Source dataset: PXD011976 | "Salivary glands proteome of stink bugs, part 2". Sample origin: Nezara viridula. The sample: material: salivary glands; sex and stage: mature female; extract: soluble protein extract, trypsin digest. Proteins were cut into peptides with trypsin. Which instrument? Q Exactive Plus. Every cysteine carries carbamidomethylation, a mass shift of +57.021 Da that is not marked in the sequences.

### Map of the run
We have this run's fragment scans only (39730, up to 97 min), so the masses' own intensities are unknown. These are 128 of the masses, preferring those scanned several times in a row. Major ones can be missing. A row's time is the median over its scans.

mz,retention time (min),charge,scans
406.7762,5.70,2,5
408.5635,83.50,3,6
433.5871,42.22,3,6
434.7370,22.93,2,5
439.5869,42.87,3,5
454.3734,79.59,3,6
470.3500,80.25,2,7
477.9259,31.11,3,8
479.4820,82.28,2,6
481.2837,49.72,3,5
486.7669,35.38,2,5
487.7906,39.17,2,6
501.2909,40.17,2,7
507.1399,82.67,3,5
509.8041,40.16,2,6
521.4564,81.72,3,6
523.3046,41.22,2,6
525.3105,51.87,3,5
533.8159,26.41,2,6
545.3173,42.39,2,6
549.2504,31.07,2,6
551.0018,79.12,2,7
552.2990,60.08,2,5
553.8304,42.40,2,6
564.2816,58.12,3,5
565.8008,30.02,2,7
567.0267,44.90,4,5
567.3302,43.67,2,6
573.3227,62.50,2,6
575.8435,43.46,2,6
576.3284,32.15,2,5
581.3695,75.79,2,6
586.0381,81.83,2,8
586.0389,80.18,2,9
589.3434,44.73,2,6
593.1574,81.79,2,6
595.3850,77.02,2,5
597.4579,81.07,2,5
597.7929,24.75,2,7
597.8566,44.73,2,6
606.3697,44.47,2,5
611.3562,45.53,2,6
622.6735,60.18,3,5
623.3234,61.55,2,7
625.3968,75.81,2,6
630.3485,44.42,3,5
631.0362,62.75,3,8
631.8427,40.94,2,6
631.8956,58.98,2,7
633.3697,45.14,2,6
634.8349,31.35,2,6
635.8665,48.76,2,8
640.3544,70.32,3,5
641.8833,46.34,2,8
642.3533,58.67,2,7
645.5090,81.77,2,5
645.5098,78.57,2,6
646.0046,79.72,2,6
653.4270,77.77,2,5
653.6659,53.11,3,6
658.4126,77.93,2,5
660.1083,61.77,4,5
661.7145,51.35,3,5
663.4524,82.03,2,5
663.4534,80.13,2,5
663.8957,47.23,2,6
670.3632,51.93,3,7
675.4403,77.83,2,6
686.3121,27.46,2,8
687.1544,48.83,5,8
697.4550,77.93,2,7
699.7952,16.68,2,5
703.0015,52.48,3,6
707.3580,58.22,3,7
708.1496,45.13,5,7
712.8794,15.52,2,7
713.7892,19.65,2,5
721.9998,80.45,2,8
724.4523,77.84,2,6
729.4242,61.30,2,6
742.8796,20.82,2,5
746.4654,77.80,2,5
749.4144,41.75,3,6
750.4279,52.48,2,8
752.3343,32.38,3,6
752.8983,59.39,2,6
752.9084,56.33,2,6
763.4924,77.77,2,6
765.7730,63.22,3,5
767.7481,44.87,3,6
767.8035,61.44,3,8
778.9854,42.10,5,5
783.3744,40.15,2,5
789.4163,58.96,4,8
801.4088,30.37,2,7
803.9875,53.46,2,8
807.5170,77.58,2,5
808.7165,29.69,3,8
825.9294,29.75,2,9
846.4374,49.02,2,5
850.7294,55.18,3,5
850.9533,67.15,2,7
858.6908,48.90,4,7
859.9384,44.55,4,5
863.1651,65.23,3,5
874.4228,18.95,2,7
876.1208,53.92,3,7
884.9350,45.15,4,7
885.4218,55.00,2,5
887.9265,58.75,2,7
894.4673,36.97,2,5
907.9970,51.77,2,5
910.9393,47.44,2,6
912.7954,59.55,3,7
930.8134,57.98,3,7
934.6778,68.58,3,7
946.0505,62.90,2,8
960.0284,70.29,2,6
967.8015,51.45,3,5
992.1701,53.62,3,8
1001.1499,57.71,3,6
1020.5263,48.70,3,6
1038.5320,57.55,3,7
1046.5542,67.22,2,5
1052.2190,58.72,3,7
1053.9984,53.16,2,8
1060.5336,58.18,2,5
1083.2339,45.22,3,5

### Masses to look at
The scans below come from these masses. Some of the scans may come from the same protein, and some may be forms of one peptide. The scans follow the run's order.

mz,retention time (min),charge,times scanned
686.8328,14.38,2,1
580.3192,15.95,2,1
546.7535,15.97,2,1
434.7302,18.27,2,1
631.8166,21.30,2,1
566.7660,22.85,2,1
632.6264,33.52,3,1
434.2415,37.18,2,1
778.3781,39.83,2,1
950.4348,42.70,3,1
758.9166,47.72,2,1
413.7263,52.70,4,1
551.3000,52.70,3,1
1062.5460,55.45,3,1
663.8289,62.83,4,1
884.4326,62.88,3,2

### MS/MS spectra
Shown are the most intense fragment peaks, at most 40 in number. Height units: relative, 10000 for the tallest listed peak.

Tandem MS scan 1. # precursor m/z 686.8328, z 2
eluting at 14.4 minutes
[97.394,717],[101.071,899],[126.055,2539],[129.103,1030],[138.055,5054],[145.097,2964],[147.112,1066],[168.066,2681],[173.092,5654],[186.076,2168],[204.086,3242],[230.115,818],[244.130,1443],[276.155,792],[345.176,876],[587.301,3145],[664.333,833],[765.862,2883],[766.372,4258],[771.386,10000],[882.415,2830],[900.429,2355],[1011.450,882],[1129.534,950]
Possible identities:
1) TAATQEPSPDVEK (very strong, 99%)
From: PH domain-containing protein (NEZAVI_LOCUS13728, A0A9P0MVW2)
Fragment matches: 147.112 (y1), 276.155 (y2), 587.301 (y5), 771.386 (y7), 900.429 (y8), 1129.534 (y10), 173.092 (b2), 244.130 (b3), 345.176 (b4), 129.103 (y1-H2O), 882.415 (y8-H2O), 145.097 (a2), 230.115 (TQ internal), 101.071 (immonium Q)

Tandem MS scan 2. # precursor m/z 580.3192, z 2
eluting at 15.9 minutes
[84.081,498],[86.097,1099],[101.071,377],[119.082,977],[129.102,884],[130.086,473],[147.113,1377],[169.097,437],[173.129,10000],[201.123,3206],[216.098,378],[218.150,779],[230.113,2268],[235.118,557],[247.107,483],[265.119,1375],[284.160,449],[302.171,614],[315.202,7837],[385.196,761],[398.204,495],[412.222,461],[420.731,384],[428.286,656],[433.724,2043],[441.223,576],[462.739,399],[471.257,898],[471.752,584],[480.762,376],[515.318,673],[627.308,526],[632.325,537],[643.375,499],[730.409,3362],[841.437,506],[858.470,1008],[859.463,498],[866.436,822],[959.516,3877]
Possible identities:
1) SITQSQSIPAK (very strong, 99%)
From: Eukaryotic translation initiation factor 4E binding protein 1 (NEZAVI_LOCUS9674, A0A9P0HEK0)
Fragment matches: 147.113 (y1), 218.150 (y2), 315.202 (y3), 428.286 (y4), 515.318 (y5), 643.375 (y6), 730.409 (y7), 858.470 (y8), 959.516 (y9), 201.123 (b2), 302.171 (b3), 129.102 (y1-H2O), 130.086 (y1-NH3), 841.437 (y8-NH3), 420.731 (y8-H2O²⁺), 471.257 (y9-H2O²⁺), 471.752 (y9-NH3²⁺), 284.160 (b3-H2O), 412.222 (b4-H2O), 627.308 (b6-H2O), 173.129 (a2), 169.097 (PA internal), 216.098 (QS internal), 230.113 (TQ internal), 84.081 (immonium K-NH3), 86.097 (immonium L/I), 101.071 (immonium Q)

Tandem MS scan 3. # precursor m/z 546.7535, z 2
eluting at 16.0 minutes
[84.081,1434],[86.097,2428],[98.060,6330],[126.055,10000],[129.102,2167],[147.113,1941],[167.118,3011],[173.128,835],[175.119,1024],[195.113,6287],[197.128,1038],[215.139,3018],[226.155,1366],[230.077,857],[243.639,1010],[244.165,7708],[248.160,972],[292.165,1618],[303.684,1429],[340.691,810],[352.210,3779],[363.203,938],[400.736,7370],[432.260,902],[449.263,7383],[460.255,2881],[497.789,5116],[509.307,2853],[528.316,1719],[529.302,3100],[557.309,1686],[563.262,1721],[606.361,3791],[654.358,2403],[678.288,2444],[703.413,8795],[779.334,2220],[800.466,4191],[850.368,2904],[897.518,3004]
Possible identities:
1) ELATDECVR (strong, 90%)
From: Zinc finger protein-like 1 homolog (NEZAVI_LOCUS4143, A0A9P0EBM2)
Fragment matches: 175.119 (y1), 563.262 (y4), 678.288 (y5), 779.334 (y6), 850.368 (y7), 215.139 (a2), 86.097 (immonium L/I)

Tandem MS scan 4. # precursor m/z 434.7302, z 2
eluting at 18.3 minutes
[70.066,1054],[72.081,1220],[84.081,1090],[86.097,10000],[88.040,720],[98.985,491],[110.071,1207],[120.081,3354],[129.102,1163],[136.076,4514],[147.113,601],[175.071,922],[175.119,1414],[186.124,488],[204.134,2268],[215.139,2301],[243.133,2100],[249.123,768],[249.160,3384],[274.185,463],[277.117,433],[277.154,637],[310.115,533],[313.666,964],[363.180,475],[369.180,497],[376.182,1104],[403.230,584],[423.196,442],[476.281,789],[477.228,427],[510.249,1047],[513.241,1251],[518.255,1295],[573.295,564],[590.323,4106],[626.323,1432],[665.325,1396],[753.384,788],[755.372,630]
Possible identities:
1) EIIHNDK (weak, 60%)
From: Uncharacterized protein (NEZAVI_LOCUS5226, A0A9P0EE72), if the peptide is right
Fragment matches: 147.113 (y1), 376.182 (y3), 513.241 (y4), 626.323 (y5), 313.666 (y5²⁺), 243.133 (b2), 129.102 (y1-H2O), 215.139 (a2), 84.081 (immonium K-NH3), 86.097 (immonium L/I), 88.040 (immonium D), 110.071 (immonium H)

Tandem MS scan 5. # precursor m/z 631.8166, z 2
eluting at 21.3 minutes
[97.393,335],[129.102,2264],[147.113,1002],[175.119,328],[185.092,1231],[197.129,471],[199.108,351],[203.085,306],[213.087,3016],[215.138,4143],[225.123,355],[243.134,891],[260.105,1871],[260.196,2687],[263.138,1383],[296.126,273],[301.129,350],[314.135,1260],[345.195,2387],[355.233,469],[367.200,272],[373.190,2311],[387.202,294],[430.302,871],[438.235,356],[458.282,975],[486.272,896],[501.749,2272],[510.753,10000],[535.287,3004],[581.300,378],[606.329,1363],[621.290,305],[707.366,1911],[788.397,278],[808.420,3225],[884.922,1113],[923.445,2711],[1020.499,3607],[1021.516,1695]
Possible identities:
1) ELPDTTAPAGYK (very strong, 99%)
From: Zinc finger protein-like 1 homolog (NEZAVI_LOCUS4143, A0A9P0EBM2)
Fragment matches: 147.113 (y1), 367.200 (y3), 438.235 (y4), 535.287 (y5), 606.329 (y6), 707.366 (y7), 808.420 (y8), 923.445 (y9), 1020.499 (y10), 510.753 (y10²⁺), 243.134 (b2), 129.102 (y1-H2O), 501.749 (y10-H2O²⁺), 225.123 (b2-H2O), 215.138 (a2), 185.092 (PD-CO internal), 213.087 (PD internal), 296.126 (PDT-H2O internal), 314.135 (PDT internal)

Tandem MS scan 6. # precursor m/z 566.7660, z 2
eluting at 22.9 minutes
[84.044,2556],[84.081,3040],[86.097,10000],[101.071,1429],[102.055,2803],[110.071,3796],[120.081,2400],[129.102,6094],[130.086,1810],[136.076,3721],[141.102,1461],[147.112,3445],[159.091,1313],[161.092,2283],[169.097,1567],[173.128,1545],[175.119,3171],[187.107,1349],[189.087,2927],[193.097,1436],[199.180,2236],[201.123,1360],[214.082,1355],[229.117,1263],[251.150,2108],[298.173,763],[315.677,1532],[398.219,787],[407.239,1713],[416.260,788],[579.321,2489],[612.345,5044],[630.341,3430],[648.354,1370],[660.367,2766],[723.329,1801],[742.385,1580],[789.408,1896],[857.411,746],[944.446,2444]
Possible identities:
1) TSSDYYGALR (very strong, 99%)
From: SSD domain-containing protein (NEZAVI_LOCUS14334, A0A9P0HQN6)
Fragment matches: 175.119 (y1), 416.260 (y4), 579.321 (y5), 742.385 (y6), 857.411 (y7), 944.446 (y8), 189.087 (b2), 161.092 (a2), 86.097 (immonium L/I), 136.076 (immonium Y)

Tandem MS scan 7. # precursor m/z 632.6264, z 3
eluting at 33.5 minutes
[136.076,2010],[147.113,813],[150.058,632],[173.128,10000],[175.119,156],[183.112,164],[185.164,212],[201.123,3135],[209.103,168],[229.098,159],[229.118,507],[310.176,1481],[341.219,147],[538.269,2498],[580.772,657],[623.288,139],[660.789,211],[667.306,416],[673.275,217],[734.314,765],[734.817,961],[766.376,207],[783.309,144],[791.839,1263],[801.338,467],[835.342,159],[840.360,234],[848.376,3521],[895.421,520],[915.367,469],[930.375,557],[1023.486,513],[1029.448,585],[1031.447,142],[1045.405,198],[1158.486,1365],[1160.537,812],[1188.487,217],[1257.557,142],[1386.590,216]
Possible identities:
1) TVIDFCHQEVEPMYK (very strong, 99%)
From: ubiquitinyl hydrolase 1 (NEZAVI_LOCUS14940, A0A9P0HT15)
Fragment matches: 147.113 (y1), 310.176 (y2), 538.269 (y4), 667.306 (y5), 766.376 (y6), 895.421 (y7), 1023.486 (y8), 1160.537 (y9), 580.772 (y9²⁺), 660.789 (y10²⁺), 791.839 (y12²⁺), 848.376 (y13²⁺), 201.123 (b2), 183.112 (b2-H2O), 173.128 (a2), 229.098 (PM internal), 229.118 (ID internal), 136.076 (immonium Y)

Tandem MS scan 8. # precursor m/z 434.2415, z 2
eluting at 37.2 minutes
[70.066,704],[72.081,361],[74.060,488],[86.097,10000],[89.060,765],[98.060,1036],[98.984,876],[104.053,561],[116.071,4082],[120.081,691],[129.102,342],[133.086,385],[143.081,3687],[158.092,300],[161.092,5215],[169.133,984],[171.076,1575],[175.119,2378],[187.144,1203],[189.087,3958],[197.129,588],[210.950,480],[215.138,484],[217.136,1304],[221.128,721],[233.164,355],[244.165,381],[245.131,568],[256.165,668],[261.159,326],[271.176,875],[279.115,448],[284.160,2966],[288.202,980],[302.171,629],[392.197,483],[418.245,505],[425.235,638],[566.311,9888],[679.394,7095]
Possible identities:
1) STLMFLR (very strong, 98%)
From: Eukaryotic translation initiation factor 4E binding protein 1 (NEZAVI_LOCUS9674, A0A9P0HEK0)
Fragment matches: 175.119 (y1), 288.202 (y2), 566.311 (y4), 679.394 (y5), 189.087 (b2), 302.171 (b3), 158.092 (y1-NH3), 271.176 (y2-NH3), 418.245 (y3-NH3), 171.076 (b2-H2O), 284.160 (b3-H2O), 161.092 (a2), 425.235 (p-H2O²⁺), 187.144 (TL-CO internal), 197.129 (TL-H2O internal), 215.138 (TL internal), 217.136 (LM-CO internal), 233.164 (FL-CO internal), 245.131 (LM internal), 261.159 (FL internal), 279.115 (MF internal), 392.197 (LMF internal), 74.060 (immonium T), 86.097 (immonium L/I), 104.053 (immonium M), 120.081 (immonium F)

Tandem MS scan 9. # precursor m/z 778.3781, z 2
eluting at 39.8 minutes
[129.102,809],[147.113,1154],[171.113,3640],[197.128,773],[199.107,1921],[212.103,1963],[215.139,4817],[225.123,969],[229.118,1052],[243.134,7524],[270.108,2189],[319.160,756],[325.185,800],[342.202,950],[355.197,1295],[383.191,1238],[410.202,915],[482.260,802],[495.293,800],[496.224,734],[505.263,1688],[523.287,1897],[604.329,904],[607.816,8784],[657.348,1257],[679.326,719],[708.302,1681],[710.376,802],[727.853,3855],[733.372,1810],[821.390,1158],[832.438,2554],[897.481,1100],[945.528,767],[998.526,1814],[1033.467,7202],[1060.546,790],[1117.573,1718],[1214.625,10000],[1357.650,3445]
Possible identities:
1) TPPNIPDLPDSMMK (very strong, 99%)
From: Eukaryotic translation initiation factor 4E binding protein 1 (NEZAVI_LOCUS9674, A0A9P0HEK0)
Fragment matches: 147.113 (y1), 496.224 (y4), 708.302 (y6), 821.390 (y7), 1033.467 (y9), 1357.650 (y12), 679.326 (y12²⁺), 727.853 (y13²⁺), 199.107 (b2), 410.202 (b4), 523.287 (b5), 129.102 (y1-H2O), 171.113 (a2), 495.293 (a5), 325.185 (PNI internal)
Probable second peptide in the scan: EIVPGDIVEVSVGDK, 2+, precursor 778.41. Ions: 243.134 (b2), 319.160 (y3), 342.202 (b3), 505.263 (y5), 604.329 (y6), 733.372 (y7), 832.438 (y8), 945.528 (y9), 1060.546 (y10), 1117.573 (y11), 1214.625 (y12)

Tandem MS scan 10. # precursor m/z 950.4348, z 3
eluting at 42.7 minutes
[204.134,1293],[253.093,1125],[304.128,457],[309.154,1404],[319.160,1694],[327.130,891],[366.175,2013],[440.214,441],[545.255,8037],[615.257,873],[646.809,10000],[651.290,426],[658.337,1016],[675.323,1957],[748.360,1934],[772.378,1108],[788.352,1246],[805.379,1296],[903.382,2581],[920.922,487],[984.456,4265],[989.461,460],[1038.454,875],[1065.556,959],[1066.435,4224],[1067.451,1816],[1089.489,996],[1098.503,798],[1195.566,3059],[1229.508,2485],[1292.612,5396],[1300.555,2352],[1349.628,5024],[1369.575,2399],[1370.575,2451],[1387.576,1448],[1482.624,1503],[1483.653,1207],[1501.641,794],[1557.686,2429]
Possible identities:
1) DHLSTFSDYYASLGPPNPDNLPEDGK (very strong, 99%)
From: Transcriptional activator protein Pur-beta (NEZAVI_LOCUS6127, A0A9P0MHL2)
Fragment matches: 204.134 (y2), 319.160 (y3), 545.255 (y5), 658.337 (y6), 772.378 (y7), 984.456 (y9), 1098.503 (y10), 1195.566 (y11), 1292.612 (y12), 646.809 (y12²⁺), 1349.628 (y13), 675.323 (y13²⁺), 253.093 (b2), 366.175 (b3), 788.352 (b7), 903.382 (b8), 1066.435 (b9), 1229.508 (b10), 615.257 (b10²⁺), 1300.555 (b11), 1387.576 (b12), 1557.686 (b14), 1369.575 (b12-H2O), 1038.454 (a9), 309.154 (PPN internal), 327.130 (NPD internal), 440.214 (PDNL internal), 1370.575 (b12-H2O isotope)

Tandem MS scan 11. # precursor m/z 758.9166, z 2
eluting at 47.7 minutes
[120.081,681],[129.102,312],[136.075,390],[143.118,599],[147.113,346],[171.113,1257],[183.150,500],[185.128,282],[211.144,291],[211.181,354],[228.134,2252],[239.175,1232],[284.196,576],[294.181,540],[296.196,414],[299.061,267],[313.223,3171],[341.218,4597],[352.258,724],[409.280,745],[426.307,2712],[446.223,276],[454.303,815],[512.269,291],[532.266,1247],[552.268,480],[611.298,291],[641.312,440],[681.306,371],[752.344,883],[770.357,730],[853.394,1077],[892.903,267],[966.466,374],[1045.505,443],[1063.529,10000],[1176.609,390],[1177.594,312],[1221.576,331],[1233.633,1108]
Possible identities:
1) IGLGLPLTAEEEFK (very strong, 99%)
From: Zinc finger protein-like 1 homolog (NEZAVI_LOCUS4143, A0A9P0EBM2)
Fragment matches: 147.113 (y1), 294.181 (y2), 552.268 (y4), 681.306 (y5), 752.344 (y6), 853.394 (y7), 966.466 (y8), 1063.529 (y9), 532.266 (y9²⁺), 1176.609 (y10), 1233.633 (y11), 171.113 (b2), 284.196 (b3), 341.218 (b4), 454.303 (b5), 129.102 (y1-H2O), 1045.505 (y9-H2O), 143.118 (a2), 313.223 (a4), 426.307 (a5), 183.150 (LP-CO internal), 211.144 (LP internal), 228.134 (GLG internal), 512.269 (PLTAE internal), 641.312 (PLTAEE internal), 120.081 (immonium F)

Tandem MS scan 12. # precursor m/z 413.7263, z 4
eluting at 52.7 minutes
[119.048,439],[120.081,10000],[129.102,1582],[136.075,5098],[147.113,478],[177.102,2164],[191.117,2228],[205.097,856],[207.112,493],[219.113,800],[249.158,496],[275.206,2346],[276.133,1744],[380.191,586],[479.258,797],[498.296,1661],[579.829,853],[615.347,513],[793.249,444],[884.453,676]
Possible identities:
1) AFGFAYLEHLLDKK (very strong, 99%)
From: ubiquitinyl hydrolase 1 (NEZAVI_LOCUS14940, A0A9P0HT15)
Fragment matches: 147.113 (y1), 275.206 (y2), 498.296 (y8²⁺), 579.829 (y9²⁺), 615.347 (y10²⁺), 219.113 (b2), 276.133 (b3), 129.102 (y1-H2O), 191.117 (a2), 177.102 (FG-CO internal), 205.097 (FG internal), 380.191 (LEH internal), 479.258 (HLLD internal), 120.081 (immonium F), 136.075 (immonium Y)

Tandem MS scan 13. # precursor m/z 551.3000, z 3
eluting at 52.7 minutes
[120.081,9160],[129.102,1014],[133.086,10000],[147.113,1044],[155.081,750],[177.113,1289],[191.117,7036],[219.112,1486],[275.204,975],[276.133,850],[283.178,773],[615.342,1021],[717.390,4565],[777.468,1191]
The same neutral mass as scan 12, at another charge and at about the same time. The peaks in common include scan 12's b2, b3, y1, y2 and y10²⁺.
Possible identities:
1) AFGFAYLEHLLDKK (strong, 90%)
From: ubiquitinyl hydrolase 1 (NEZAVI_LOCUS14940, A0A9P0HT15)
Fragment matches: 147.113 (y1), 275.204 (y2), 615.342 (y10²⁺), 717.390 (y12²⁺), 219.112 (b2), 276.133 (b3), 129.102 (y1-H2O), 191.117 (a2), 120.081 (immonium F)

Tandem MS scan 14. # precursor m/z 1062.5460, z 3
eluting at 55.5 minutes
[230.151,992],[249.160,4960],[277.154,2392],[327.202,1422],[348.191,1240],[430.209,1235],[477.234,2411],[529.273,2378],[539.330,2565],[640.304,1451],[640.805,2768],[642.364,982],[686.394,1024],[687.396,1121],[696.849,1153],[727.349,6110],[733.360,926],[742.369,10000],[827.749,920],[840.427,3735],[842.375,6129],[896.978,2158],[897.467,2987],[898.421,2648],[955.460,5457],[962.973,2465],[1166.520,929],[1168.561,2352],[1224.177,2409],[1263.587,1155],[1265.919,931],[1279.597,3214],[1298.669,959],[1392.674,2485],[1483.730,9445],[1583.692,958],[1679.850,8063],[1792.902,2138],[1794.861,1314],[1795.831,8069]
Possible identities: no confident match

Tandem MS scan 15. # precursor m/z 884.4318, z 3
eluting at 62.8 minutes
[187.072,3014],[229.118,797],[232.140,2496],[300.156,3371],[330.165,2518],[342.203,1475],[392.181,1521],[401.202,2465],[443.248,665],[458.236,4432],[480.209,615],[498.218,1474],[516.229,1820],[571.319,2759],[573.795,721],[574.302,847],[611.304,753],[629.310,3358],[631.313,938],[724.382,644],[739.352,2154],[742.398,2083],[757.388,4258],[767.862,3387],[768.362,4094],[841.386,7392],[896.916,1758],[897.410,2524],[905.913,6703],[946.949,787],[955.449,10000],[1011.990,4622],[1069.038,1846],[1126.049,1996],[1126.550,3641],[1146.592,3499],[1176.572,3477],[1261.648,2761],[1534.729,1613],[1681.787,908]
Possible identities:
1) DALTDLLVEFGTDDGGFKGELPEGR (very strong, 99%)
From: Transcriptional activator protein Pur-beta (NEZAVI_LOCUS6127, A0A9P0MHL2)
Fragment matches: 232.140 (y2), 458.236 (y4), 571.319 (y5), 757.388 (y7), 443.248 (y8²⁺), 1146.592 (y11), 573.795 (y11²⁺), 631.313 (y12²⁺), 739.352 (y14²⁺), 1534.729 (y15), 767.862 (y15²⁺), 1681.787 (y16), 841.386 (y16²⁺), 905.913 (y17²⁺), 955.449 (y18²⁺), 1011.990 (y19²⁺), 1126.049 (y21²⁺), 1176.572 (y22²⁺), 187.072 (b2), 300.156 (b3), 401.202 (b4), 516.229 (b5), 629.310 (b6), 742.398 (b7), 896.916 (y17-H2O²⁺), 897.410 (y17-NH3²⁺), 946.949 (y18-NH3²⁺), 498.218 (b5-H2O), 611.304 (b6-H2O), 724.382 (b7-H2O), 229.118 (DL internal), 330.165 (LTD internal), 342.203 (DLL internal), 574.302 (y11²⁺ isotope), 768.362 (y15²⁺ isotope), 1126.550 (y21²⁺ isotope)

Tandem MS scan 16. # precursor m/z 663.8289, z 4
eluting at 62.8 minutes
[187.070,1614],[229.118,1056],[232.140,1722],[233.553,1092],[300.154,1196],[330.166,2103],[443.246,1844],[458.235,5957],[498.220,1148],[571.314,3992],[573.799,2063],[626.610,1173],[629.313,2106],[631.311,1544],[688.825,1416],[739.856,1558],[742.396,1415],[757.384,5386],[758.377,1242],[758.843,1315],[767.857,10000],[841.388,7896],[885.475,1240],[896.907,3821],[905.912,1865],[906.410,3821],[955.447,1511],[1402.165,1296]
Possible identities:
1) DALTDLLVEFGTDDGGFKGELPEGR via the M+1 peak (very strong, 99%)
From: Transcriptional activator protein Pur-beta (NEZAVI_LOCUS6127, A0A9P0MHL2)
Fragment matches: 232.140 (y2), 458.235 (y4), 571.314 (y5), 757.384 (y7), 885.475 (y8), 443.246 (y8²⁺), 573.799 (y11²⁺), 631.311 (y12²⁺), 688.825 (y13²⁺), 767.857 (y15²⁺), 841.388 (y16²⁺), 905.912 (y17²⁺), 955.447 (y18²⁺), 187.070 (b2), 300.154 (b3), 629.313 (b6), 742.396 (b7), 758.843 (y15-H2O²⁺), 896.907 (y17-H2O²⁺), 498.220 (b5-H2O), 229.118 (DL internal), 330.166 (LTD internal), 906.410 (y17²⁺ isotope)

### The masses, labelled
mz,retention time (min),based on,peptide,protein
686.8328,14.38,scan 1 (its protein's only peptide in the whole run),TAATQEPSPDVEK,PH domain-containing protein (A0A9P0MVW2) (rests on one peptide)
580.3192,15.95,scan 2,SITQSQSIPAK,Eukaryotic translation initiation factor 4E binding protein 1 (A0A9P0HEK0)
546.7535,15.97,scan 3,ELATDECVR,Zinc finger protein-like 1 homolog (A0A9P0EBM2)
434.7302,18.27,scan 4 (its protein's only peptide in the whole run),EIIHNDK (uncertain),"Uncharacterized protein (A0A9P0EE72), if the peptide is right (rests on one peptide)"
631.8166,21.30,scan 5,ELPDTTAPAGYK,Zinc finger protein-like 1 homolog (A0A9P0EBM2)
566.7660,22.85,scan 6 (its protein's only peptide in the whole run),TSSDYYGALR,SSD domain-containing protein (A0A9P0HQN6) (rests on one peptide)
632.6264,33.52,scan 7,TVIDFCHQEVEPMYK,ubiquitinyl hydrolase 1 (A0A9P0HT15)
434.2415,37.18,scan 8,STLMFLR,Eukaryotic translation initiation factor 4E binding protein 1 (A0A9P0HEK0)
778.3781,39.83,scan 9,TPPNIPDLPDSMMK,Eukaryotic translation initiation factor 4E binding protein 1 (A0A9P0HEK0)
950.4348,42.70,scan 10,DHLSTFSDYYASLGPPNPDNLPEDGK,Transcriptional activator protein Pur-beta (A0A9P0MHL2)
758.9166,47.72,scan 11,IGLGLPLTAEEEFK,Zinc finger protein-like 1 homolog (A0A9P0EBM2)
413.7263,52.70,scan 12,AFGFAYLEHLLDKK,ubiquitinyl hydrolase 1 (A0A9P0HT15)
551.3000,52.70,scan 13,AFGFAYLEHLLDKK,ubiquitinyl hydrolase 1 (A0A9P0HT15)
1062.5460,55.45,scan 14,not assigned,-
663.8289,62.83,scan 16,DALTDLLVEFGTDDGGFKGELPEGR via the M+1 peak,Transcriptional activator protein Pur-beta (A0A9P0MHL2)
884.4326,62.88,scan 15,DALTDLLVEFGTDDGGFKGELPEGR,Transcriptional activator protein Pur-beta (A0A9P0MHL2)

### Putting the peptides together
- Scans 2, 8 and 9: 3 peptides of Eukaryotic translation initiation factor 4E binding protein 1 (NEZAVI_LOCUS9674, A0A9P0HEK0). These scans cover residues 61-71, 108-114 and 121-134 of its 167 residues.
- Scans 3, 5 and 11: 3 peptides of Zinc finger protein-like 1 homolog (NEZAVI_LOCUS4143, A0A9P0EBM2). These scans cover residues 59-67, 85-96 and 130-143 of its 287 residues.
- Scans 7, 12 and 13: 2 peptides of ubiquitinyl hydrolase 1 (NEZAVI_LOCUS14940, A0A9P0HT15). These scans cover residues 75-88 and 181-195 of its 258 residues.
- Scans 10, 15 and 16: 2 peptides of Transcriptional activator protein Pur-beta (NEZAVI_LOCUS6127, A0A9P0MHL2). These scans cover residues 81-106 and 159-183 of its 256 residues.